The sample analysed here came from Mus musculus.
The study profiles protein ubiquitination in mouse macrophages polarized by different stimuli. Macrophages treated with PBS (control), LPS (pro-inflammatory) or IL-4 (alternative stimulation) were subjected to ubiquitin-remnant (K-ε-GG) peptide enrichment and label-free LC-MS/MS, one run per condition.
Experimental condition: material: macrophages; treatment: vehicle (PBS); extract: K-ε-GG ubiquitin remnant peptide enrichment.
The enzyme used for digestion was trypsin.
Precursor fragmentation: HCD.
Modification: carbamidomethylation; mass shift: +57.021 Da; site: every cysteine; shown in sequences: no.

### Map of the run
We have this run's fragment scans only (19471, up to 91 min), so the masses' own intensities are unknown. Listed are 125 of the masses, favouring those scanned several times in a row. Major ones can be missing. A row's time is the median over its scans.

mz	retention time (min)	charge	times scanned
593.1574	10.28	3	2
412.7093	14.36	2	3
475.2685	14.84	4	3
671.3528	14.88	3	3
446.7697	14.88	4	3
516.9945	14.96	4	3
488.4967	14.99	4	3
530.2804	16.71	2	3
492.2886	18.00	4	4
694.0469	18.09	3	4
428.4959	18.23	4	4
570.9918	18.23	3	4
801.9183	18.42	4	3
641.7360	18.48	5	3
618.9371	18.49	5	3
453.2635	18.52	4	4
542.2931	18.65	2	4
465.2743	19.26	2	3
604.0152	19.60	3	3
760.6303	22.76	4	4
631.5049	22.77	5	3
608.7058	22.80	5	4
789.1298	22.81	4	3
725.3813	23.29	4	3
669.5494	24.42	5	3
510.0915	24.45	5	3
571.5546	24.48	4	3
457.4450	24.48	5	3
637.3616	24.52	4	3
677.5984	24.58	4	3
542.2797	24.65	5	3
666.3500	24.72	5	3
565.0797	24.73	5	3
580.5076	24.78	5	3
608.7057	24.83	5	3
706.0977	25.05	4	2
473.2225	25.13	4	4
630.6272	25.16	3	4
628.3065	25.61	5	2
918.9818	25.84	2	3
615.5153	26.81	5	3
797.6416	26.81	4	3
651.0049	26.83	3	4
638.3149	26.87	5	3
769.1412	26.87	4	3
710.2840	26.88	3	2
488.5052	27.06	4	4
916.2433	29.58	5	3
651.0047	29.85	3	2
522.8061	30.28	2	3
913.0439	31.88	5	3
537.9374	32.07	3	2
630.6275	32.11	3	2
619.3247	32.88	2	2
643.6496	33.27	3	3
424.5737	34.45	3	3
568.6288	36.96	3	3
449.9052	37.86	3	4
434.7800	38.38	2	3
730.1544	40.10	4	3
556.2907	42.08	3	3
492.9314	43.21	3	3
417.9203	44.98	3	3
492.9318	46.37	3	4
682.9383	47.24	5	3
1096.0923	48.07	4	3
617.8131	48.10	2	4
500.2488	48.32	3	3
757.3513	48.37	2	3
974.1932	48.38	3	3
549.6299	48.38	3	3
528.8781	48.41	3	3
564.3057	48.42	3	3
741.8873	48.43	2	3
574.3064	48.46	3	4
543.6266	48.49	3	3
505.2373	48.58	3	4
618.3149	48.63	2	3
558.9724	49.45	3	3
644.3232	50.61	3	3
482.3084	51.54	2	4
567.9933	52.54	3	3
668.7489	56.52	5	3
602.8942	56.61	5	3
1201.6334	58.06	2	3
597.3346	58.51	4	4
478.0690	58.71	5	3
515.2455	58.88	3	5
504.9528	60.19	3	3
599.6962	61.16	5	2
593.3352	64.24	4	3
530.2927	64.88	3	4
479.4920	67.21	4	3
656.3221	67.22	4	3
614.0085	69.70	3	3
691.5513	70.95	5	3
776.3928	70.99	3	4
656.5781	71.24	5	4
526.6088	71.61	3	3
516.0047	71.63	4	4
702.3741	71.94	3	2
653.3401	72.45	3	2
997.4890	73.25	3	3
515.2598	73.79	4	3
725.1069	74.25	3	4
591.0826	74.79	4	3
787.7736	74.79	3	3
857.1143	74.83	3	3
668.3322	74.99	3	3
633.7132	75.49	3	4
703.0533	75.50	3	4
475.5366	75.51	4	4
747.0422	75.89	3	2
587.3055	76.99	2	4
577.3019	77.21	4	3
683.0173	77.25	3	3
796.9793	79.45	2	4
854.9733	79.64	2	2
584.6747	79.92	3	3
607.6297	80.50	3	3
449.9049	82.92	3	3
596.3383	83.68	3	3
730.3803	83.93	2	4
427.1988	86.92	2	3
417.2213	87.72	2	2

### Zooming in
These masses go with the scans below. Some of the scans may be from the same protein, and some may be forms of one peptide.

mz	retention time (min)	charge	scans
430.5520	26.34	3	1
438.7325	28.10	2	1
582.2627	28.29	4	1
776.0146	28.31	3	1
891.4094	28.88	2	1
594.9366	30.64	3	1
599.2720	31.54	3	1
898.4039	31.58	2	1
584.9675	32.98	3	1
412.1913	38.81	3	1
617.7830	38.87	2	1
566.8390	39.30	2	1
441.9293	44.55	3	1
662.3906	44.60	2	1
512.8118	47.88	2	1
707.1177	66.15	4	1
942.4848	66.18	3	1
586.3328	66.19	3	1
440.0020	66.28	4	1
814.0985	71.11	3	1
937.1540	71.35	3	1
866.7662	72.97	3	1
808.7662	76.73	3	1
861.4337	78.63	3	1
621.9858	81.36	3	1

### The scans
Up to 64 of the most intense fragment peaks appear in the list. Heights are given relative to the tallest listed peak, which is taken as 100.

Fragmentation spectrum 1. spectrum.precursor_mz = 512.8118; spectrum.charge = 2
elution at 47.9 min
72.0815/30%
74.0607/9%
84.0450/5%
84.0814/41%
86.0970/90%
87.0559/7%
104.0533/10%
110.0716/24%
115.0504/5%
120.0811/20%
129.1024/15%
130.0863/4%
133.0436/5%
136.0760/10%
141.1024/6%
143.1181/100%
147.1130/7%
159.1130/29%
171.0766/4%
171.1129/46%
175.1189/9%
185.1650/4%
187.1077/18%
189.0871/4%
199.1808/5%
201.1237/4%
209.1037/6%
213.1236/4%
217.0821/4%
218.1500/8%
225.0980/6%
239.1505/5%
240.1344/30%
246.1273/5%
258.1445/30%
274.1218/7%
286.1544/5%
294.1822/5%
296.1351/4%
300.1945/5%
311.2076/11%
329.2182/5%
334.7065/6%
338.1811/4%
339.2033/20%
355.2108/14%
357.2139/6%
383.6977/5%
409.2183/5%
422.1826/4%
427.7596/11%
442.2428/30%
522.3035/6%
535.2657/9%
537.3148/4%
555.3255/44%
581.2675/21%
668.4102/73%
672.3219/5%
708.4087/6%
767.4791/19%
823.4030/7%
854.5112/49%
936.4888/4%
Best hit: GLSVLLSHAK (prob. 0.99)
From: Transmembrane glycoprotein NMB (Gpnmb, Q99P91)
Ion assignments: 147.1130 y1; 218.1500 y2; 355.2108 y3; 442.2428 y4; 555.3255 y5; 668.4102 y6; 334.7065 y6²⁺; 767.4791 y7; 854.5112 y8; 427.7596 y8²⁺; 171.1129 b2; 258.1445 b3; 357.2139 b4; 129.1024 y1-H2O; 130.0863 y1-NH3; 201.1237 y2-NH3; 338.1811 y3-NH3; 537.3148 y5-H2O; 240.1344 b3-H2O; 339.2033 b4-H2O; 143.1181 a2; 329.2182 a4; 159.1130 int SV-CO; 187.1077 int SV; 209.1037 int HA; 225.0980 int SH; 296.1351 int SHA; 300.1945 int LSV; 409.2183 int LSHA; 72.0815 imm. V; 84.0814 imm. K-NH3; 86.0970 imm. L/I; 110.0716 imm. H

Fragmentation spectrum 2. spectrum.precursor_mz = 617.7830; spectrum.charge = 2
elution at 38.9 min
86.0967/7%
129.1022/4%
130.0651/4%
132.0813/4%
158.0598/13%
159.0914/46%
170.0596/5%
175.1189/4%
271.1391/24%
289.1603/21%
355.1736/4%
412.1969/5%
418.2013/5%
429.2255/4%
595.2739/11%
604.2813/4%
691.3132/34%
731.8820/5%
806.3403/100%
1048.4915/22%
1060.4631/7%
Best hit: WK(+114.04)DSWEGGR (prob. 0.99)
From: Transmembrane glycoprotein NMB (Gpnmb, Q99P91)
Ion assignments: 175.1189 y1; 289.1603 y3; 418.2013 y4; 604.2813 y5; 691.3132 y6; 806.3403 y7; 1048.4915 y8; 429.2255 b2; 1060.4631 b8; 412.1969 b2-NH3; 159.0914 imm. W

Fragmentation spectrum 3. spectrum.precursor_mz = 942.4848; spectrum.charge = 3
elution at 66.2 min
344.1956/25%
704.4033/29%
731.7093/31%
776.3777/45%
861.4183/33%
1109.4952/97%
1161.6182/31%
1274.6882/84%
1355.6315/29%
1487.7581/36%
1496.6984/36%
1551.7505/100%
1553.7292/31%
Best hit: VKDVYVITDQIPVFVTM(+15.99)SQK(+114.04)NDR (prob. 0.90)
From: Transmembrane glycoprotein NMB (Gpnmb, Q99P91)
Ion assignments: 861.4183 y6; 1109.4952 y8; 1355.6315 y10; 1551.7505 y12; 776.3777 y12²⁺; 704.4033 b6; 1161.6182 b10; 1274.6882 b11; 1487.7581 y12-CH4SO; 344.1956 b6-NH3²⁺

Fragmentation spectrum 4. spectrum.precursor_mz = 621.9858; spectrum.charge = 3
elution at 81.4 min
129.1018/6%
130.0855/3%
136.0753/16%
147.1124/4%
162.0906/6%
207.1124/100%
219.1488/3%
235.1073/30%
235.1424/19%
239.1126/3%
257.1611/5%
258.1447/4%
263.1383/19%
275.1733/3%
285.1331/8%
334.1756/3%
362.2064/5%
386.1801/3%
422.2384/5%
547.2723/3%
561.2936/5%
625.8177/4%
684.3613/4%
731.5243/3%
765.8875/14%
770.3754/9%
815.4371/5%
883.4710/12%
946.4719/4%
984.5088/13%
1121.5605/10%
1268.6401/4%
Best hit: SFVYVFHTLGQYFQK (prob. 0.99)
From: Transmembrane glycoprotein NMB (Gpnmb, Q99P91)
Ion assignments: 147.1124 y1; 275.1733 y2; 422.2384 y3; 770.3754 y6; 883.4710 y7; 984.5088 y8; 1121.5605 y9; 561.2936 y9²⁺; 1268.6401 y10; 684.3613 y11²⁺; 765.8875 y12²⁺; 815.4371 y13²⁺; 235.1073 b2; 334.1756 b3; 129.1018 y1-H2O; 130.0855 y1-NH3; 257.1611 y2-H2O; 258.1447 y2-NH3; 625.8177 y10-H2O²⁺; 207.1124 a2; 235.1424 int VY-CO; 239.1126 int HT; 263.1383 int VY; 285.1331 int FH; 362.2064 int VYV; 386.1801 int FHT; 136.0753 imm. Y

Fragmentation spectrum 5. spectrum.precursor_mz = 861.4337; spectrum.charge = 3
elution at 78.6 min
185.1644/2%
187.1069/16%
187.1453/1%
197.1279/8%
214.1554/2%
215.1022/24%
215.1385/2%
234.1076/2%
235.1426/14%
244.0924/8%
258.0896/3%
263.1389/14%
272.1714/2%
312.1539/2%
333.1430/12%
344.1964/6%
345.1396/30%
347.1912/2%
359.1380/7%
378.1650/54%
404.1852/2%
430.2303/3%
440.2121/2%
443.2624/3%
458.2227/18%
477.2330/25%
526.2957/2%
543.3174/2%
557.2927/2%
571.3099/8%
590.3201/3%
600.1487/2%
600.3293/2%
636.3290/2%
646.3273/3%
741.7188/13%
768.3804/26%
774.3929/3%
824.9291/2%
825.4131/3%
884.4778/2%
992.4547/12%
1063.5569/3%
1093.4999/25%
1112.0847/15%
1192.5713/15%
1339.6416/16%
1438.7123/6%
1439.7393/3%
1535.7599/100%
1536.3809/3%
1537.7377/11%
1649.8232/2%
Best hit: DVYVITDQIPVFVTMSQK(+114.04)NDR (prob. 0.99)
From: Transmembrane glycoprotein NMB (Gpnmb, Q99P91)
Ion assignments: 404.1852 y3; 646.3273 y4; 774.3929 y5; 992.4547 y7; 1093.4999 y8; 1192.5713 y9; 1339.6416 y10; 1438.7123 y11; 1535.7599 y12; 768.3804 y12²⁺; 824.9291 y13²⁺; 215.1022 b2; 378.1650 b3; 477.2330 b4; 590.3201 b5; 187.1069 a2; 187.1453 int IT-CO; 197.1279 int PV; 215.1385 int IT; 235.1426 int VY-CO; 244.0924 int DQ; 263.1389 int VY; 344.1964 int PVF; 345.1396 int TDQ; 443.2624 int PVFV; 458.2227 int ITDQ

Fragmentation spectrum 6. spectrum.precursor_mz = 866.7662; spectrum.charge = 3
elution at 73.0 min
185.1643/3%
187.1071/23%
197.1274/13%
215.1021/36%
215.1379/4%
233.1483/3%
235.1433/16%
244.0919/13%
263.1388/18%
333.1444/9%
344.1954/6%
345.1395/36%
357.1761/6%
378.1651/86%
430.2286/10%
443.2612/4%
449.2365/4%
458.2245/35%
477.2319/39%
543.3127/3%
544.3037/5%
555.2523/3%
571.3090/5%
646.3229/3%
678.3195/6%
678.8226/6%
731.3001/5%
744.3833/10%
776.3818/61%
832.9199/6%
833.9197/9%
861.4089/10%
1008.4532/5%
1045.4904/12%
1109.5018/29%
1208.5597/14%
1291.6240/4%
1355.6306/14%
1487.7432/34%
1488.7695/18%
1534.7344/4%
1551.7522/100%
Compared with scan 5, this peptide measures about 16.00 Da heavier. Recurring here: that scan's b2, b3, b4 and y4. Shifted by that mass: that scan's y7 to 1008.4532, y8 to 1109.5018, y9 to 1208.5597, y10 to 1355.6306, y12 to 1551.7522.
Best hit: DVYVITDQIPVFVTM(+15.99)SQK(+114.04)NDR (prob. 0.99)
From: Transmembrane glycoprotein NMB (Gpnmb, Q99P91)
Ion assignments: 646.3229 y4; 861.4089 y6; 1008.4532 y7; 1109.5018 y8; 555.2523 y8²⁺; 1208.5597 y9; 1355.6306 y10; 678.3195 y10²⁺; 1551.7522 y12; 776.3818 y12²⁺; 832.9199 y13²⁺; 215.1021 b2; 378.1651 b3; 477.2319 b4; 1534.7344 y12-NH3; 744.3833 y12-CH4SO²⁺; 187.1071 a2; 449.2365 a4; 197.1274 int PV; 215.1379 int IT; 235.1433 int VY-CO; 244.0919 int DQ; 263.1388 int VY; 344.1954 int PVF; 345.1395 int TDQ; 357.1761 int DQI; 443.2612 int PVFV; 458.2245 int ITDQ; 678.8226 y10²⁺ M+1

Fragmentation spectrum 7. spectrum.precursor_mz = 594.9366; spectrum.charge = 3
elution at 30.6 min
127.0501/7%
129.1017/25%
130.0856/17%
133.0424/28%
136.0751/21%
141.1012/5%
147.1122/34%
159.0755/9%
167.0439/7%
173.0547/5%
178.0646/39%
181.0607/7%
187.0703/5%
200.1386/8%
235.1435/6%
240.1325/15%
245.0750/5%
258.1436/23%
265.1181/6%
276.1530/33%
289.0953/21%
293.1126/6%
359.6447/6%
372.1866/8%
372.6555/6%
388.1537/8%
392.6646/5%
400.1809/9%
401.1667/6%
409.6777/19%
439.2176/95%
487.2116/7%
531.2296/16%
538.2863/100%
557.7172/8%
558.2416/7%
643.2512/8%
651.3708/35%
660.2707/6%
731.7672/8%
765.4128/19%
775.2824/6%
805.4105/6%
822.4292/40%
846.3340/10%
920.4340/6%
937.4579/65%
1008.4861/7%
Best hit: CQK(+114.04)EDAN(+0.98)GNIVYEK (prob. 0.90)
From: Transmembrane glycoprotein NMB (Gpnmb, Q99P91)
Ion assignments: 147.1122 y1; 276.1530 y2; 439.2176 y3; 538.2863 y4; 651.3708 y5; 765.4128 y6; 822.4292 y7; 937.4579 y8; 1008.4861 y9; 289.0953 b2; 531.2296 b3; 660.2707 b4; 388.1537 b5²⁺; 846.3340 b6; 129.1017 y1-H2O; 130.0856 y1-NH3; 258.1436 y2-H2O; 805.4105 y7-NH3; 920.4340 y8-NH3; 643.2512 b4-NH3; 557.7172 b9-H2O²⁺; 133.0424 a1; 159.0755 int DA-CO; 173.0547 int N(+0.98)G; 187.0703 int DA; 245.0750 int ED; 265.1181 int YE-CO; 293.1126 int YE; 372.1866 int K(+114.04)E; 400.1809 int N(+0.98)GNI; 487.2116 int K(+114.04)ED; 136.0751 imm. Y

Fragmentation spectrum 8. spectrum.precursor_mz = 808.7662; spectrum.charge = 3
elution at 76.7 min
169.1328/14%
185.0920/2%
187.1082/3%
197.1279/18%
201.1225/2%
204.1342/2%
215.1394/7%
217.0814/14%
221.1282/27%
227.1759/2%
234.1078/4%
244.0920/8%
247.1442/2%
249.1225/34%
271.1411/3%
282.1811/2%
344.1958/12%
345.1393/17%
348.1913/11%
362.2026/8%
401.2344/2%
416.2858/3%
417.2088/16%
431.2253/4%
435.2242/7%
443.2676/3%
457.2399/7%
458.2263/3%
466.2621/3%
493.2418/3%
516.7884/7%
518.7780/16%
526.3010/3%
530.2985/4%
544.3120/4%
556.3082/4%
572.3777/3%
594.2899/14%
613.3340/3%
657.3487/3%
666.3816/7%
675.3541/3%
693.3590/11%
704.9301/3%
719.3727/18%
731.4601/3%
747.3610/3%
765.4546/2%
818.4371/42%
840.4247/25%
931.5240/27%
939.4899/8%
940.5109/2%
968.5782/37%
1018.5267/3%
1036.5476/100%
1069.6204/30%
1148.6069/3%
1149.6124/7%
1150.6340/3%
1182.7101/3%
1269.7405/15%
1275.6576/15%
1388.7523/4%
Best hit: VK(+114.04)DVYVITDQIPVFVTMSQK (prob. 0.99)
From: Transmembrane glycoprotein NMB (Gpnmb, Q99P91)
Ion assignments: 362.2026 y3; 493.2418 y4; 594.2899 y5; 693.3590 y6; 840.4247 y7; 939.4899 y8; 1036.5476 y9; 518.7780 y9²⁺; 457.2399 b3; 556.3082 b4; 719.3727 b5; 818.4371 b6; 931.5240 b7; 466.2621 b7²⁺; 516.7884 b8²⁺; 1275.6576 b10; 1388.7523 b11; 344.1958 y3-H2O; 675.3541 y6-H2O; 1018.5267 y9-H2O; 169.1328 int PV-CO; 197.1279 int PV; 201.1225 int VT; 215.1394 int IT; 217.0814 int TD; 244.0920 int DQ; 247.1442 int VF; 345.1393 int TDQ; 348.1913 int FVT; 443.2676 int PVFV; 458.2263 int ITDQ; 544.3120 int PVFVT

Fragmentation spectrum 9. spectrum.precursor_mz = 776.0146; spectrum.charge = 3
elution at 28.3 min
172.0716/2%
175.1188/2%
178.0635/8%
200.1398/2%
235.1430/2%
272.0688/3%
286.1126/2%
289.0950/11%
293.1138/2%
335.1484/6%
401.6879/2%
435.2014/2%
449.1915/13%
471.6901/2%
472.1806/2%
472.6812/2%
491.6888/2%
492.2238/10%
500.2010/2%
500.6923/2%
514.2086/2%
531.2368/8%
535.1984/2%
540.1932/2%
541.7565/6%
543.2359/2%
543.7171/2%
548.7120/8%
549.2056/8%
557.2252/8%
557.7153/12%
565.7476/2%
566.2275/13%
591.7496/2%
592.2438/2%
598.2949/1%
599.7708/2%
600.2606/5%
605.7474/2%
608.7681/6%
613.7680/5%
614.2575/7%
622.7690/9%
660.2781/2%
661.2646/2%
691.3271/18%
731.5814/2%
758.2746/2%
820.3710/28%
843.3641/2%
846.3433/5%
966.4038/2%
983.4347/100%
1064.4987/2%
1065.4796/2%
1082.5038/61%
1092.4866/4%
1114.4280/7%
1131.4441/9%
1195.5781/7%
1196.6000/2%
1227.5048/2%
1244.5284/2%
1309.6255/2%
Compared with scan 7, this peptide measures about 543.23 Da heavier. Recurring here: that scan's b2, b3, b4 and b6.
Best hit: CQK(+114.04)EDANGNIVYEK(+114.04)NCR (prob. 0.90)
From: Transmembrane glycoprotein NMB (Gpnmb, Q99P91)
Ion assignments: 175.1188 y1; 335.1484 y2; 449.1915 y3; 691.3271 y4; 820.3710 y5; 983.4347 y6; 492.2238 y6²⁺; 1082.5038 y7; 541.7565 y7²⁺; 1195.5781 y8; 598.2949 y8²⁺; 1309.6255 y9; 289.0950 b2; 531.2368 b3; 660.2781 b4; 846.3433 b6; 1131.4441 b9; 566.2275 b9²⁺; 1244.5284 b10; 622.7690 b10²⁺; 401.6879 y5-H2O²⁺; 966.4038 y6-NH3; 1064.4987 y7-H2O; 1065.4796 y7-NH3; 272.0688 b2-NH3; 514.2086 b3-NH3; 758.2746 b5-NH3; 471.6901 b7-H2O²⁺; 472.1806 b7-NH3²⁺; 500.2010 b8-H2O²⁺; 500.6923 b8-NH3²⁺; 1114.4280 b9-NH3; 557.2252 b9-H2O²⁺; 557.7153 b9-NH3²⁺; 1227.5048 b10-NH3; 613.7680 b10-H2O²⁺; 614.2575 b10-NH3²⁺; 172.0716 int NG; 286.1126 int NGN; 293.1138 int YE; 472.6812 b7-NH3²⁺ M+1

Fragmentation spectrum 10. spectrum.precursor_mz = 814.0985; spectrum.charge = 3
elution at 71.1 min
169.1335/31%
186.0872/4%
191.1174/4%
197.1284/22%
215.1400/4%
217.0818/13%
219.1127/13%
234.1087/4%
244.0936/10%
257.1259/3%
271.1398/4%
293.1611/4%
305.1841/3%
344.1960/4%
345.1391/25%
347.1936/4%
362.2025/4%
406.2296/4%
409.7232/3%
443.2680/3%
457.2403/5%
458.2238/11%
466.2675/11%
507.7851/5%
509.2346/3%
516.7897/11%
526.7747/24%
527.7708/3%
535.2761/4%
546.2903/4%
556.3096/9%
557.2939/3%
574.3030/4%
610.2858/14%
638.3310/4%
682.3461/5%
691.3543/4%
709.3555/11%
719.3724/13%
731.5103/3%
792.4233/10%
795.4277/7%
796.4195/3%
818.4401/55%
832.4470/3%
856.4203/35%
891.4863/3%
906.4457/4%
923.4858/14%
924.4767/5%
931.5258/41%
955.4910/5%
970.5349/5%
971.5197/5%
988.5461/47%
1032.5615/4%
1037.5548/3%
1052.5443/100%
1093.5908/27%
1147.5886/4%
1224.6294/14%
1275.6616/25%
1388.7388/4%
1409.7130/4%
Relative to scan 8, this peptide measures about 16.00 Da heavier. Shared peaks include scan 8's b5, b6, b7, b7²⁺, b8²⁺, b10, b11 and y3. Moved by the same mass: scan 8's y4 to 509.2346, y5 to 610.2858, y6 to 709.3555, y7 to 856.4203, y8 to 955.4910.
Best hit: VK(+114.04)DVYVITDQIPVFVTM(+15.99)SQK (prob. 0.99)
From: Transmembrane glycoprotein NMB (Gpnmb, Q99P91)
Ion assignments: 362.2025 y3; 509.2346 y4; 610.2858 y5; 709.3555 y6; 856.4203 y7; 955.4910 y8; 1052.5443 y9; 526.7747 y9²⁺; 457.2403 b3; 556.3096 b4; 719.3724 b5; 818.4401 b6; 409.7232 b6²⁺; 931.5258 b7; 466.2675 b7²⁺; 1032.5615 b8; 516.7897 b8²⁺; 1147.5886 b9; 574.3030 b9²⁺; 1275.6616 b10; 638.3310 b10²⁺; 1388.7388 b11; 344.1960 y3-H2O; 546.2903 y5-CH4SO; 792.4233 y7-CH4SO; 988.5461 y9-CH4SO; 507.7851 b8-H2O²⁺; 169.1335 int PV-CO; 197.1284 int PV; 215.1400 int IT; 217.0818 int TD; 244.0936 int DQ; 345.1391 int TDQ; 443.2680 int PVFV; 458.2238 int ITDQ

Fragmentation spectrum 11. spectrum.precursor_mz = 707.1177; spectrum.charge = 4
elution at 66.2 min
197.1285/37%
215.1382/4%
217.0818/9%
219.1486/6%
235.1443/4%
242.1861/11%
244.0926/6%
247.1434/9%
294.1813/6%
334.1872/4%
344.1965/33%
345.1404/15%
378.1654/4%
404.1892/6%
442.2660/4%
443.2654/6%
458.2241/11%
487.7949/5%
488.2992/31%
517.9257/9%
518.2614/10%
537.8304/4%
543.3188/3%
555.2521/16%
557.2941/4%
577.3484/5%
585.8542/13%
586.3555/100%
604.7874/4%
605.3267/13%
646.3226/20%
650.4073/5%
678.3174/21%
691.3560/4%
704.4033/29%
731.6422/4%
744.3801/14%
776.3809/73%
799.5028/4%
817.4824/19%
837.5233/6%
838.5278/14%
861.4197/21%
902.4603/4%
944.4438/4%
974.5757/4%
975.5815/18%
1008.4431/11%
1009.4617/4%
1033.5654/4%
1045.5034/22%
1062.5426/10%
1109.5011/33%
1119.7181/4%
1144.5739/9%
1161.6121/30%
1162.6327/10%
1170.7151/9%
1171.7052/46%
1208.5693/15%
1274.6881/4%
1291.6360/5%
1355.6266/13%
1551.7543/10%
The same neutral mass as scan 3, at another charge and at about the same time. Shared peaks include that scan's b6, b10, b11, y6, y8, y10, y12 and y12²⁺.
Best hit: VKDVYVITDQIPVFVTM(+15.99)SQK(+114.04)NDR (prob. 0.99)
From: Transmembrane glycoprotein NMB (Gpnmb, Q99P91)
Ion assignments: 404.1892 y3; 646.3226 y4; 861.4197 y6; 1008.4431 y7; 1109.5011 y8; 555.2521 y8²⁺; 1208.5693 y9; 604.7874 y9²⁺; 1355.6266 y10; 678.3174 y10²⁺; 1551.7543 y12; 776.3809 y12²⁺; 517.9257 y12³⁺; 442.2660 b4; 605.3267 b5; 704.4033 b6; 817.4824 b7; 1033.5654 b9; 1161.6121 b10; 1274.6881 b11; 1045.5034 y8-CH4SO; 1291.6360 y10-CH4SO; 744.3801 y12-CH4SO²⁺; 1144.5739 b10-NH3; 197.1285 int PV; 215.1382 int IT; 217.0818 int TD; 219.1486 int VF-CO; 244.0926 int DQ; 247.1434 int VF; 344.1965 int PVF; 345.1404 int TDQ; 378.1654 int DVY; 443.2654 int PVFV; 458.2241 int ITDQ; 518.2614 y12³⁺ M+1

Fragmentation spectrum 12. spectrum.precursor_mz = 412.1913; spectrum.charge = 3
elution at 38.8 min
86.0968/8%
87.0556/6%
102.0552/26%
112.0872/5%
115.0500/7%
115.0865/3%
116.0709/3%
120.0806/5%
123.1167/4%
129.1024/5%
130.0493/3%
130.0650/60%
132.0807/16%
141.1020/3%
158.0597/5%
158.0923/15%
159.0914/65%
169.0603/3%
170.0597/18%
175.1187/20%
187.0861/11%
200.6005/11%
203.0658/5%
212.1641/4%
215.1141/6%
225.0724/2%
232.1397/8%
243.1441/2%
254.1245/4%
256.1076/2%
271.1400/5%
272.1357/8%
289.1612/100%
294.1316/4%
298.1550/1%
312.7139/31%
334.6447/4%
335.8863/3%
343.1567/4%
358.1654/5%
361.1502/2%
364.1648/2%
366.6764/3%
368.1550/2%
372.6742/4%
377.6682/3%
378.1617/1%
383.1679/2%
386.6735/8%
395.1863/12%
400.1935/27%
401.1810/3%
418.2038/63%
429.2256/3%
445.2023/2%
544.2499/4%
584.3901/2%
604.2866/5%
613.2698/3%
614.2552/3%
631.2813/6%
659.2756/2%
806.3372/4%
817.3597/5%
Same neutral mass as scan 2, at another charge and at about the same time. Recurring here: that scan's b2, y1, y3, y4, y5 and y7.
Best hit: WK(+114.04)DSWEGGR (prob. 0.99)
From: Transmembrane glycoprotein NMB (Gpnmb, Q99P91)
Ion assignments: 175.1187 y1; 232.1397 y2; 289.1612 y3; 418.2038 y4; 604.2866 y5; 806.3372 y7; 429.2256 b2; 215.1141 b2²⁺; 544.2499 b3; 631.2813 b4; 817.3597 b5; 158.0923 y1-NH3; 272.1357 y3-NH3; 400.1935 y4-H2O; 401.1810 y4-NH3; 200.6005 y4-H2O²⁺; 294.1316 y5-NH3²⁺; 613.2698 b4-H2O; 614.2552 b4-NH3; 87.0556 int GG-CO; 115.0500 int GG; 203.0658 int DS; 445.2023 int K(+114.04)DS; 102.0552 imm. E; 112.0872 imm. R-NH3; 159.0914 imm. W

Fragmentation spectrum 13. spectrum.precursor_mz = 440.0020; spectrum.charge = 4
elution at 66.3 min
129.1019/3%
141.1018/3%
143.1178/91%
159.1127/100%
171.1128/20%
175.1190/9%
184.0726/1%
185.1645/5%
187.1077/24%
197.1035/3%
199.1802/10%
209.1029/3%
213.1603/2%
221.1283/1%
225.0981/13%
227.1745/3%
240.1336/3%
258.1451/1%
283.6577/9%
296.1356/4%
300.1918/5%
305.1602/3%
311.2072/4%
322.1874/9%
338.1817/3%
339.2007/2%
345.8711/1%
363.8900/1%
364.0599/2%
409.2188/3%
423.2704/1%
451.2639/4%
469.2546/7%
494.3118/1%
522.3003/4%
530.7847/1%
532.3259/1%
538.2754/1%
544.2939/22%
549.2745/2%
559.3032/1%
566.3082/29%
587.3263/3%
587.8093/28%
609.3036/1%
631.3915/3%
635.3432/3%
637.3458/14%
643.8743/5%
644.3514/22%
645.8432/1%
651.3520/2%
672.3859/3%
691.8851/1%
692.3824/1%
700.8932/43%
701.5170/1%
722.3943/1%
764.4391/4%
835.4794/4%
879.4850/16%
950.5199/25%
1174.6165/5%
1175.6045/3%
Relative to scan 1, the neutral mass is about 732.37 Da heavier. The peaks in common include scan 1's b2 and b3. Shifted by that mass, divided by the ion's charge: scan 1's y1 to 879.4850 (y6 here), y2 to 950.5199 (y7 here), y4 to 1174.6165 (y9 here), y6²⁺ to 700.8932 (y11²⁺ here).
Best hit: GLSVLLSHAK(+114.04)APFFR (prob. 0.99)
From: Transmembrane glycoprotein NMB (Gpnmb, Q99P91)
Ion assignments: 175.1190 y1; 322.1874 y2; 469.2546 y3; 566.3082 y4; 283.6577 y4²⁺; 637.3458 y5; 879.4850 y6; 950.5199 y7; 544.2939 y8²⁺; 1174.6165 y9; 587.8093 y9²⁺; 644.3514 y10²⁺; 700.8932 y11²⁺; 171.1128 b2; 258.1451 b3; 305.1602 y2-NH3; 635.3432 y10-H2O²⁺; 691.8851 y11-H2O²⁺; 692.3824 y11-NH3²⁺; 240.1336 b3-H2O; 339.2007 b4-H2O; 143.1178 a2; 159.1127 int SV-CO; 185.1645 int VL-CO; 187.1077 int SV; 197.1035 int SH-CO; 199.1802 int LL-CO; 209.1029 int HA; 213.1603 int VL; 225.0981 int SH; 227.1745 int LL; 296.1356 int SHA; 300.1918 int LSV; 338.1817 int LSH; 409.2188 int LSHA; 451.2639 int LLSH; 538.2754 int SHAK(+114.04)

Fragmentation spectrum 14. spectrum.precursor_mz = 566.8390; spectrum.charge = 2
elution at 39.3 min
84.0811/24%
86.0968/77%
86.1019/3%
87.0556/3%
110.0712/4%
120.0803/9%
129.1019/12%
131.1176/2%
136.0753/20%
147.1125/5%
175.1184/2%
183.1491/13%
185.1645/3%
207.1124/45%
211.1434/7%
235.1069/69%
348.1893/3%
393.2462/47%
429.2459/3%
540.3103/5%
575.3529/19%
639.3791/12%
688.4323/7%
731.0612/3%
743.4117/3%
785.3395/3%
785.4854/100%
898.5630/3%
Best hit: AYIPISK(+114.04)VK (prob. 0.99)
From: Transmembrane glycoprotein NMB (Gpnmb, Q99P91)
Ion assignments: 147.1125 y1; 575.3529 y4; 688.4323 y5; 785.4854 y6; 393.2462 y6²⁺; 898.5630 y7; 235.1069 b2; 348.1893 b3; 129.1019 y1-H2O; 207.1124 a2; 183.1491 int IP-CO; 211.1434 int IP; 429.2459 int SK(+114.04)V; 540.3103 int PISK(+114.04); 639.3791 int PISK(+114.04)V; 84.0811 imm. K-NH3; 86.0968 imm. L/I; 136.0753 imm. Y

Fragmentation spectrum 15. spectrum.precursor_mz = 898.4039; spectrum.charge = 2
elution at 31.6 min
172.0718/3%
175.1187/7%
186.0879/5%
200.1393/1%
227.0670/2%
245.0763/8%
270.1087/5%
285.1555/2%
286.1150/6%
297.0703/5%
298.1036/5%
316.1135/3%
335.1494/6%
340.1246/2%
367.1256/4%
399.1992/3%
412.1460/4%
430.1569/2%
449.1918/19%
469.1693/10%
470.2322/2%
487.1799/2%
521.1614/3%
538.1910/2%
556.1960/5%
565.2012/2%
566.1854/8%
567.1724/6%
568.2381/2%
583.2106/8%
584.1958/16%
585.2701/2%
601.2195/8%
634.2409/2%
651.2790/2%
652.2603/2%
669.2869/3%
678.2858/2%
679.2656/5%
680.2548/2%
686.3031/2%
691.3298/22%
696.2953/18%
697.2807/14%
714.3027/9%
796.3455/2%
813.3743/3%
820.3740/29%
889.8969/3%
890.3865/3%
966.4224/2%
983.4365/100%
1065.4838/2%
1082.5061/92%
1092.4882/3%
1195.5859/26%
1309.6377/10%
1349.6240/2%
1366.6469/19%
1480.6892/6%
Against scan 9, the neutral mass is about 530.23 Da lighter. The peaks in common include that scan's y2, y3, y4, y5, y6, y7, y8 and y9. Shifted by that mass: that scan's b6 to 316.1135 (b3 here), b9 to 601.2195 (b6 here), b10 to 714.3027 (b7 here).
Best hit: EDANGNIVYEK(+114.04)NCR (prob. 0.99)
From: Transmembrane glycoprotein NMB (Gpnmb, Q99P91)
Ion assignments: 175.1187 y1; 335.1494 y2; 449.1918 y3; 691.3298 y4; 820.3740 y5; 983.4365 y6; 1082.5061 y7; 1195.5859 y8; 1309.6377 y9; 1366.6469 y10; 1480.6892 y11; 245.0763 b2; 316.1135 b3; 430.1569 b4; 487.1799 b5; 601.2195 b6; 714.3027 b7; 813.3743 b8; 1065.4838 y7-NH3; 1349.6240 y10-NH3; 227.0670 b2-H2O; 298.1036 b3-H2O; 412.1460 b4-H2O; 469.1693 b5-H2O; 583.2106 b6-H2O; 584.1958 b6-NH3; 696.2953 b7-H2O; 697.2807 b7-NH3; 796.3455 b8-NH3; 889.8969 p-NH3²⁺; 172.0718 int NG; 186.0879 int AN; 285.1555 int GNI; 286.1150 int NGN; 399.1992 int NGNI

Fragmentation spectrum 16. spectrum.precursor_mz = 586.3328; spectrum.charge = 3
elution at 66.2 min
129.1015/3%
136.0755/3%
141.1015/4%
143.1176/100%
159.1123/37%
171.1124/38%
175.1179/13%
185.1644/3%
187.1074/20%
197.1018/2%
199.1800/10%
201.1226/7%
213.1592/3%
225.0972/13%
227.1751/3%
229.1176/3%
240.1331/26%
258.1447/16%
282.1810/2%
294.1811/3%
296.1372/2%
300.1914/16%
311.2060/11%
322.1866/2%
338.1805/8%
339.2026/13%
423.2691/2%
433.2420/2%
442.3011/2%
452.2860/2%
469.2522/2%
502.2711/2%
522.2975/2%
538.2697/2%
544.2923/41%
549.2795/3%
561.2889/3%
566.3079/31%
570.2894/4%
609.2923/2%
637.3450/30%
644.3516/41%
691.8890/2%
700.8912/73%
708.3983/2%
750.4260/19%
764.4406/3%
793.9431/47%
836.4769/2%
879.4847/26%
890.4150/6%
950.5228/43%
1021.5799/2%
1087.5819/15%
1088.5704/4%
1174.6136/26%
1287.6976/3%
The same neutral mass as scan 13, in a different charge state and at about the same time. The peaks in common include that scan's y4, y5, y6, y7, y8²⁺, y9, y10²⁺ and y11²⁺.
Best hit: GLSVLLSHAK(+114.04)APFFR (prob. 0.99)
From: Transmembrane glycoprotein NMB (Gpnmb, Q99P91)
Ion assignments: 175.1179 y1; 322.1866 y2; 469.2522 y3; 566.3079 y4; 637.3450 y5; 879.4847 y6; 950.5228 y7; 1087.5819 y8; 544.2923 y8²⁺; 1174.6136 y9; 1287.6976 y10; 644.3516 y10²⁺; 700.8912 y11²⁺; 750.4260 y12²⁺; 793.9431 y13²⁺; 171.1124 b2; 258.1447 b3; 549.2795 y4-NH3; 691.8890 y11-H2O²⁺; 240.1331 b3-H2O; 339.2026 b4-H2O; 452.2860 b5-H2O; 143.1176 a2; 159.1123 int SV-CO; 185.1644 int VL-CO; 187.1074 int SV; 197.1018 int SH-CO; 199.1800 int LL-CO; 201.1226 int LS; 213.1592 int VL; 225.0972 int SH; 227.1751 int LL; 282.1810 int LSV-H2O; 296.1372 int SHA; 300.1914 int LSV; 338.1805 int LSH; 538.2697 int SHAK(+114.04)

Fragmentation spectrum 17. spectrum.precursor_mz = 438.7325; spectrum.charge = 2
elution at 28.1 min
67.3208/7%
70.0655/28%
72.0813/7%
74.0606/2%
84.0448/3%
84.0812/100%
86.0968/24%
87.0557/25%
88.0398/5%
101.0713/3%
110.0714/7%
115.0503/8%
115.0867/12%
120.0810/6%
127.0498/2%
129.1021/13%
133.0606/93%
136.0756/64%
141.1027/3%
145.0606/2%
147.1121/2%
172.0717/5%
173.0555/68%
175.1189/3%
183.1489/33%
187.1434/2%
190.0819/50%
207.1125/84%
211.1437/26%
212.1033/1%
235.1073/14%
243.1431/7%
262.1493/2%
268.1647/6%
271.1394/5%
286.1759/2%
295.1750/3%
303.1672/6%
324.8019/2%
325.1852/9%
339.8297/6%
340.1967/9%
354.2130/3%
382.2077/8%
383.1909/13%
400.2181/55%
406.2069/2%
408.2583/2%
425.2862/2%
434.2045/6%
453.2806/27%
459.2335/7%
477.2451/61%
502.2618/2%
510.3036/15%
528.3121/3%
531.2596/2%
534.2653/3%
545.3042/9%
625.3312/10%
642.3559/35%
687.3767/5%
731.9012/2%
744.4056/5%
Best hit: AYK(+114.04)PIGN (prob. 0.99)
From: Transmembrane glycoprotein NMB (Gpnmb, Q99P91)
Ion assignments: 133.0606 y1; 190.0819 y2; 303.1672 y3; 400.2181 y4; 642.3559 y5; 235.1073 b2; 477.2451 b3; 687.3767 b5; 744.4056 b6; 115.0503 y1-H2O; 172.0717 y2-H2O; 173.0555 y2-NH3; 382.2077 y4-H2O; 383.1909 y4-NH3; 625.3312 y5-NH3; 459.2335 b3-H2O; 207.1125 a2; 183.1489 int PI-CO; 211.1437 int PI; 268.1647 int PIG; 340.1967 int K(+114.04)P; 406.2069 int YK(+114.04); 453.2806 int K(+114.04)PI; 510.3036 int K(+114.04)PIG; 70.0655 imm. P; 86.0968 imm. L/I; 87.0557 imm. N; 136.0756 imm. Y

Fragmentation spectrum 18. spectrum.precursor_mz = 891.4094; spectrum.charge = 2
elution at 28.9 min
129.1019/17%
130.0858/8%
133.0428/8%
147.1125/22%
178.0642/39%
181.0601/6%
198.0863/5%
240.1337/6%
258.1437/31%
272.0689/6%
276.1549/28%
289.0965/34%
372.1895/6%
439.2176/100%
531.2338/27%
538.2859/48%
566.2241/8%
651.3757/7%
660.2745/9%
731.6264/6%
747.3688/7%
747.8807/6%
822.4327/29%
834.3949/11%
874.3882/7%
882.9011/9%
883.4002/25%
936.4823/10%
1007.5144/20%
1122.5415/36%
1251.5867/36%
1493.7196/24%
Relative to scan 7, the neutral mass is about 0.98 Da lighter. Shared peaks include scan 7's b3, b4, y1, y2, y3, y4, y5 and y7. Moved by the same mass: that scan's y8 to 936.4823, y9 to 1007.5144.
Best hit: CQK(+114.04)EDANGNIVYEK (prob. 0.99)
From: Transmembrane glycoprotein NMB (Gpnmb, Q99P91)
Ion assignments: 147.1125 y1; 276.1549 y2; 439.2176 y3; 538.2859 y4; 651.3757 y5; 822.4327 y7; 936.4823 y8; 1007.5144 y9; 1122.5415 y10; 1251.5867 y11; 1493.7196 y12; 747.3688 y12²⁺; 289.0965 b2; 531.2338 b3; 660.2745 b4; 566.2241 b9²⁺; 129.1019 y1-H2O; 130.0858 y1-NH3; 258.1437 y2-H2O; 272.0689 b2-NH3; 133.0428 a1; 882.9011 p-NH3²⁺; 372.1895 int K(+114.04)E

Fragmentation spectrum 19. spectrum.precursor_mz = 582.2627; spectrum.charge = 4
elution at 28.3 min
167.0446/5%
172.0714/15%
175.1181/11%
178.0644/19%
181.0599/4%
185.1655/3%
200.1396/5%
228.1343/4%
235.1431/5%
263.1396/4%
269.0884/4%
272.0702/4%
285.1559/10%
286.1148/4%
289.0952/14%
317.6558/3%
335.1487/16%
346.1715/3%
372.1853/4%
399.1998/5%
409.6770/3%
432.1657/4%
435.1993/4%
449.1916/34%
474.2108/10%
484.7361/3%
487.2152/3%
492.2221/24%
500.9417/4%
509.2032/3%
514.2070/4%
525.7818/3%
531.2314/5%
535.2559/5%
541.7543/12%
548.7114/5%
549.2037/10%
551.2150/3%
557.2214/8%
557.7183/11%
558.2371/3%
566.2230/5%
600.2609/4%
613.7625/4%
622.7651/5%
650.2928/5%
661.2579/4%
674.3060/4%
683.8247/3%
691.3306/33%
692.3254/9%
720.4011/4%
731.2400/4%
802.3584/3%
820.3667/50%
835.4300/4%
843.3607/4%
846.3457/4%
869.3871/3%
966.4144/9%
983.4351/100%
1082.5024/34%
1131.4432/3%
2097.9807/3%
The same neutral mass as scan 9, at another charge and at about the same time. Shared peaks include that scan's y2, y3, y4, y5, y6, y6²⁺, y7 and y7²⁺.
Best hit: CQK(+114.04)EDANGNIVYEK(+114.04)NCR (prob. 0.90)
From: Transmembrane glycoprotein NMB (Gpnmb, Q99P91)
Ion assignments: 175.1181 y1; 335.1487 y2; 449.1916 y3; 691.3306 y4; 346.1715 y4²⁺; 820.3667 y5; 983.4351 y6; 492.2221 y6²⁺; 1082.5024 y7; 541.7543 y7²⁺; 399.1998 y8³⁺; 683.8247 y10²⁺; 289.0952 b2; 531.2314 b3; 846.3457 b6; 509.2032 b8²⁺; 1131.4432 b9; 566.2230 b9²⁺; 622.7651 b10²⁺; 432.1657 y3-NH3; 674.3060 y4-NH3; 802.3584 y5-H2O; 966.4144 y6-NH3; 272.0702 b2-NH3; 514.2070 b3-NH3; 557.2214 b9-H2O²⁺; 557.7183 b9-NH3²⁺; 613.7625 b10-H2O²⁺; 172.0714 int NG; 200.1396 int NI-CO; 228.1343 int NI; 235.1431 int VY-CO; 263.1396 int VY; 285.1559 int GNI; 286.1148 int NGN; 372.1853 int K(+114.04)E; 487.2152 int K(+114.04)ED

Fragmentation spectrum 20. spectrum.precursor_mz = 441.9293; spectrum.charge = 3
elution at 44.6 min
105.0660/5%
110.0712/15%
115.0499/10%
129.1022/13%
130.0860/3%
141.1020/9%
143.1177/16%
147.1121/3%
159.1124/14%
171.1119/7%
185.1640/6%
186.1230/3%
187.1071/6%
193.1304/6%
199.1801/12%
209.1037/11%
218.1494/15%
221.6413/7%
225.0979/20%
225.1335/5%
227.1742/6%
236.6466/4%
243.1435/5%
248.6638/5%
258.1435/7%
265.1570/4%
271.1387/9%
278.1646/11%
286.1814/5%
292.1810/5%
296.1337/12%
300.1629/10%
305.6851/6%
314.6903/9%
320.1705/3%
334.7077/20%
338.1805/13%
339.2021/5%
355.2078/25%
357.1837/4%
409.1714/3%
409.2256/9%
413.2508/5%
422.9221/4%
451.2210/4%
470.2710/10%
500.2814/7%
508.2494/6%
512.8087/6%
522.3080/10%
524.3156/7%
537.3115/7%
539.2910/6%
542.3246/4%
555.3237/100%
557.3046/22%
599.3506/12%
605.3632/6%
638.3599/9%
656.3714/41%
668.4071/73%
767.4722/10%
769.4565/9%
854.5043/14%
Against scan 1, this peptide measures about 299.16 Da heavier. The peaks in common include scan 1's y1, y2, y3, y5, y6, y6²⁺, y7 and y8. Moved by the same mass: that scan's b2 to 470.2710 (b4 here), b3 to 557.3046 (b5 here), b4 to 656.3714 (b6 here).
Best hit: GK(+114.04)GLSVLLSHAK (prob. 0.99)
From: Transmembrane glycoprotein NMB (Gpnmb, Q99P91)
Ion assignments: 147.1121 y1; 218.1494 y2; 355.2078 y3; 555.3237 y5; 278.1646 y5²⁺; 668.4071 y6; 334.7077 y6²⁺; 767.4722 y7; 854.5043 y8; 512.8087 y10²⁺; 422.9221 y11³⁺; 300.1629 b2; 357.1837 b3; 470.2710 b4; 557.3046 b5; 656.3714 b6; 769.4565 b7; 129.1022 y1-H2O; 130.0860 y1-NH3; 338.1805 y3-NH3; 537.3115 y5-H2O; 539.2910 b5-H2O; 638.3599 b6-H2O; 320.1705 b6-NH3²⁺; 143.1177 int GL-CO; 159.1124 int SV-CO; 171.1119 int GL; 187.1071 int SV; 199.1801 int LL-CO; 209.1037 int HA; 225.0979 int SH; 227.1742 int LL; 258.1435 int GLS; 296.1337 int SHA; 413.2508 int K(+114.04)GL; 500.2814 int K(+114.04)GLS; 110.0712 imm. H

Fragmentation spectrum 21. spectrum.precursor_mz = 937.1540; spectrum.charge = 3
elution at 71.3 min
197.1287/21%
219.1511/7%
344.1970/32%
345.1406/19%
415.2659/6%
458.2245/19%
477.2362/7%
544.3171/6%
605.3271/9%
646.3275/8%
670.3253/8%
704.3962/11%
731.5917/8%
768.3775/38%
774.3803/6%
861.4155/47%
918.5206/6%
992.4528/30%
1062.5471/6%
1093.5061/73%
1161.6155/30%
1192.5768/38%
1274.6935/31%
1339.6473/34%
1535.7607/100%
Relative to scan 3, the neutral mass is about 15.99 Da lighter. The peaks in common include scan 3's b6, b10, b11 and y6. Shifted by that mass, divided by the ion's charge: scan 3's y8 to 1093.5061, y10 to 1339.6473, y12 to 1535.7607, y12²⁺ to 768.3775.
Best hit: VKDVYVITDQIPVFVTMSQK(+114.04)NDR (prob. 0.99)
From: Transmembrane glycoprotein NMB (Gpnmb, Q99P91)
Ion assignments: 646.3275 y4; 774.3803 y5; 861.4155 y6; 992.4528 y7; 1093.5061 y8; 1192.5768 y9; 1339.6473 y10; 670.3253 y10²⁺; 1535.7607 y12; 768.3775 y12²⁺; 605.3271 b5; 704.3962 b6; 918.5206 b8; 1161.6155 b10; 1274.6935 b11; 197.1287 int PV; 344.1970 int PVF; 345.1406 int TDQ; 458.2245 int ITDQ; 477.2362 int DVYV

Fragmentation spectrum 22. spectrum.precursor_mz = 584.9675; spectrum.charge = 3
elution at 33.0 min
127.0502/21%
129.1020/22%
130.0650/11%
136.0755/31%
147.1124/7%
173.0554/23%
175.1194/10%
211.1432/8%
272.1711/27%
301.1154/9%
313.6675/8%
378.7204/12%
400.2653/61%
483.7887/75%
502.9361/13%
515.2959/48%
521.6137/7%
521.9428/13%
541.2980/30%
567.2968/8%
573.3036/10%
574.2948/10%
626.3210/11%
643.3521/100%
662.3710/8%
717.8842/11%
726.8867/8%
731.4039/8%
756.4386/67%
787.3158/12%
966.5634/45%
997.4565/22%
Best hit: GDQEK(+114.04)DPLLQDKPR (prob. 0.99)
From: Transmembrane glycoprotein NMB (Gpnmb, Q99P91)
Ion assignments: 175.1194 y1; 272.1711 y2; 400.2653 y3; 515.2959 y4; 643.3521 y5; 756.4386 y6; 378.7204 y6²⁺; 966.5634 y8; 483.7887 y8²⁺; 541.2980 y9²⁺; 662.3710 y10²⁺; 726.8867 y11²⁺; 173.0554 b2; 301.1154 b3; 787.3158 b6; 997.4565 b8; 626.3210 y5-NH3; 313.6675 y5-NH3²⁺; 717.8842 y11-H2O²⁺; 211.1432 int PL

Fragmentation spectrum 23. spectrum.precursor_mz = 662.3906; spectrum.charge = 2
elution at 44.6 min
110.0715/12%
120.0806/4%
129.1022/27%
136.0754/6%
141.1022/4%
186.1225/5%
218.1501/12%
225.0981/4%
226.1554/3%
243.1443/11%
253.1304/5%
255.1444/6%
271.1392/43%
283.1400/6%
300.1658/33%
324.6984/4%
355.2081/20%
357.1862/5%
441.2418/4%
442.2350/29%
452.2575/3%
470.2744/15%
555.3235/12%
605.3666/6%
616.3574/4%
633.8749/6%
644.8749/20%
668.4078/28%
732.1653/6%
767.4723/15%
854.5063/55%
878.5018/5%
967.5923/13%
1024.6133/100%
The same neutral mass as scan 20, in a different charge state and at about the same time. Recurring here: that scan's b3, b4, y2, y3, y5, y6, y7 and y8.
Best hit: GK(+114.04)GLSVLLSHAK (prob. 0.99)
From: Transmembrane glycoprotein NMB (Gpnmb, Q99P91)
Ion assignments: 218.1501 y2; 355.2081 y3; 442.2350 y4; 555.3235 y5; 668.4078 y6; 767.4723 y7; 854.5063 y8; 967.5923 y9; 1024.6133 y10; 633.8749 y11²⁺; 300.1658 b2; 357.1862 b3; 470.2744 b4; 129.1022 y1-H2O; 283.1400 b2-NH3; 452.2575 b4-H2O; 225.0981 int SH; 110.0715 imm. H

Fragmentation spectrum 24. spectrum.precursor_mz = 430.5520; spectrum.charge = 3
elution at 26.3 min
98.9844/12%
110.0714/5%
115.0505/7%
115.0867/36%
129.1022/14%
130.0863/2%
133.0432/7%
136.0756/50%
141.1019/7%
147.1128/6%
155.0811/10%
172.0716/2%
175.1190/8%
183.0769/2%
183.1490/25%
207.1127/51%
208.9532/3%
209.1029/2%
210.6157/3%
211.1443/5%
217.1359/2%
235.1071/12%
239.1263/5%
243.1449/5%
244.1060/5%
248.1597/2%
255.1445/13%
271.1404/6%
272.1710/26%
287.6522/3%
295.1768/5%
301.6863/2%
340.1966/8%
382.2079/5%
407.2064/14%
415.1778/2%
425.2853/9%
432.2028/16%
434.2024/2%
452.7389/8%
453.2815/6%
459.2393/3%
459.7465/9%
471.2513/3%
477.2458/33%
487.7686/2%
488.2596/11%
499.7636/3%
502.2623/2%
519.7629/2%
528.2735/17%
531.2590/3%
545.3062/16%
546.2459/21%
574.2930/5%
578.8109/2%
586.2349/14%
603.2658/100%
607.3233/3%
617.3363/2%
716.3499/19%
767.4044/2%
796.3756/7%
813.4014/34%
Relative to scan 17, the neutral mass is about 413.18 Da heavier. Shared peaks include that scan's b2 and b3. Shifted by that mass: that scan's y1 to 546.2459 (y4 here), y2 to 603.2658 (y5 here), y3 to 716.3499 (y6 here), y4 to 813.4014 (y7 here).
Best hit: AYK(+114.04)PIGNCPR (prob. 0.99)
From: Transmembrane glycoprotein NMB (Gpnmb, Q99P91)
Ion assignments: 175.1190 y1; 272.1710 y2; 432.2028 y3; 546.2459 y4; 603.2658 y5; 716.3499 y6; 813.4014 y7; 407.2064 y7²⁺; 528.2735 y8²⁺; 235.1071 b2; 477.2458 b3; 239.1263 b3²⁺; 574.2930 b4; 287.6522 b4²⁺; 255.1445 y2-NH3; 415.1778 y3-NH3; 586.2349 y5-NH3; 796.3756 y7-NH3; 519.7629 y8-NH3²⁺; 459.2393 b3-H2O; 207.1127 a2; 172.0716 int GN; 183.1490 int PI-CO; 211.1443 int PI; 340.1966 int K(+114.04)P; 382.2079 int PIGN; 453.2815 int K(+114.04)PI; 133.0432 imm. C(cam); 136.0756 imm. Y

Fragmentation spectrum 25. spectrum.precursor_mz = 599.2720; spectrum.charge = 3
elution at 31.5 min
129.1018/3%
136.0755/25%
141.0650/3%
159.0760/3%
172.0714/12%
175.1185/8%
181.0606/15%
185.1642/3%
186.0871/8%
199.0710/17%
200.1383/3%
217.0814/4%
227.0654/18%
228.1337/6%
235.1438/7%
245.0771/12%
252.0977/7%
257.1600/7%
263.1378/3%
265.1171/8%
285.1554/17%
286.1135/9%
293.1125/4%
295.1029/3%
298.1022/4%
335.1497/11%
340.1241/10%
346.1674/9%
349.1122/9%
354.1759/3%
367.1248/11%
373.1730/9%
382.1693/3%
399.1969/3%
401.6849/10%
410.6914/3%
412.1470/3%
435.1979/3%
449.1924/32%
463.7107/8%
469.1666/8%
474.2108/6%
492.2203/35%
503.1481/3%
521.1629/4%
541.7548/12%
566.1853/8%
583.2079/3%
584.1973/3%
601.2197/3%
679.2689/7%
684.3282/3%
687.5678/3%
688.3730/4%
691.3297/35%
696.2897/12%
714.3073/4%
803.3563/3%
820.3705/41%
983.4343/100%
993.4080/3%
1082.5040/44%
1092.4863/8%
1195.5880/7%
Same neutral mass as scan 15, at another charge and at about the same time. The peaks in common include that scan's y1, y2, y3, y4, y5, y6, y7 and y8.
Best hit: EDANGNIVYEK(+114.04)NCR (prob. 0.99)
From: Transmembrane glycoprotein NMB (Gpnmb, Q99P91)
Ion assignments: 175.1185 y1; 335.1497 y2; 449.1924 y3; 691.3297 y4; 346.1674 y4²⁺; 820.3705 y5; 410.6914 y5²⁺; 983.4343 y6; 492.2203 y6²⁺; 1082.5040 y7; 541.7548 y7²⁺; 1195.5880 y8; 245.0771 b2; 601.2197 b6; 714.3073 b7; 401.6849 y5-H2O²⁺; 227.0654 b2-H2O; 298.1022 b3-H2O; 412.1470 b4-H2O; 469.1666 b5-H2O; 583.2079 b6-H2O; 584.1973 b6-NH3; 696.2897 b7-H2O; 217.0814 a2; 172.0714 int NG; 186.0871 int AN; 200.1383 int NI-CO; 228.1337 int NI; 235.1438 int VY-CO; 263.1378 int VY; 265.1171 int YE-CO; 285.1554 int GNI; 286.1135 int NGN; 293.1125 int YE; 399.1969 int NGNI; 136.0755 imm. Y

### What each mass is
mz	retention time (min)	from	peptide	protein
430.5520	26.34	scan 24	AYK(+114.04)PIGNCPR	Gpnmb
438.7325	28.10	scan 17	AYK(+114.04)PIGN	Gpnmb
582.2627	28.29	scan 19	CQK(+114.04)EDANGNIVYEK(+114.04)NCR	Gpnmb
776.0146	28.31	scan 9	CQK(+114.04)EDANGNIVYEK(+114.04)NCR	Gpnmb
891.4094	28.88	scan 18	CQK(+114.04)EDANGNIVYEK	Gpnmb
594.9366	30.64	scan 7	CQK(+114.04)EDAN(+0.98)GNIVYEK	Gpnmb
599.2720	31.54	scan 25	EDANGNIVYEK(+114.04)NCR	Gpnmb
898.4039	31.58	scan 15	EDANGNIVYEK(+114.04)NCR	Gpnmb
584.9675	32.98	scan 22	GDQEK(+114.04)DPLLQDKPR	Gpnmb
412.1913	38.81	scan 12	WK(+114.04)DSWEGGR	Gpnmb
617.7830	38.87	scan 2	WK(+114.04)DSWEGGR	Gpnmb
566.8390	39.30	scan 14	AYIPISK(+114.04)VK	Gpnmb
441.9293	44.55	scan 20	GK(+114.04)GLSVLLSHAK	Gpnmb
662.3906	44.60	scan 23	GK(+114.04)GLSVLLSHAK	Gpnmb
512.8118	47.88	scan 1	GLSVLLSHAK	Gpnmb
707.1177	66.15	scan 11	VKDVYVITDQIPVFVTM(+15.99)SQK(+114.04)NDR	Gpnmb
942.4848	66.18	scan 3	VKDVYVITDQIPVFVTM(+15.99)SQK(+114.04)NDR	Gpnmb
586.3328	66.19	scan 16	GLSVLLSHAK(+114.04)APFFR	Gpnmb
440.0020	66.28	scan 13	GLSVLLSHAK(+114.04)APFFR	Gpnmb
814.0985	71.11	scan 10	VK(+114.04)DVYVITDQIPVFVTM(+15.99)SQK	Gpnmb
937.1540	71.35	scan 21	VKDVYVITDQIPVFVTMSQK(+114.04)NDR	Gpnmb
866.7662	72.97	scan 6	DVYVITDQIPVFVTM(+15.99)SQK(+114.04)NDR	Gpnmb
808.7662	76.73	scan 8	VK(+114.04)DVYVITDQIPVFVTMSQK	Gpnmb
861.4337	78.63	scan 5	DVYVITDQIPVFVTMSQK(+114.04)NDR	Gpnmb
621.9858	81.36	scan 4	SFVYVFHTLGQYFQK	Gpnmb

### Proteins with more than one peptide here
- Scans 1, 2, 3, 4, 5, 6, 7, 8, 9, 10, 11, 12, 13, 14, 15, 16, 17, 18, 19, 20, 21, 22, 23, 24 and 25: 15 peptides of Transmembrane glycoprotein NMB (Gpnmb, Q99P91). These scans cover residues 69-77, 105-121, 172-186, 219-248, 528-537 and 542-572 of its 574 residues.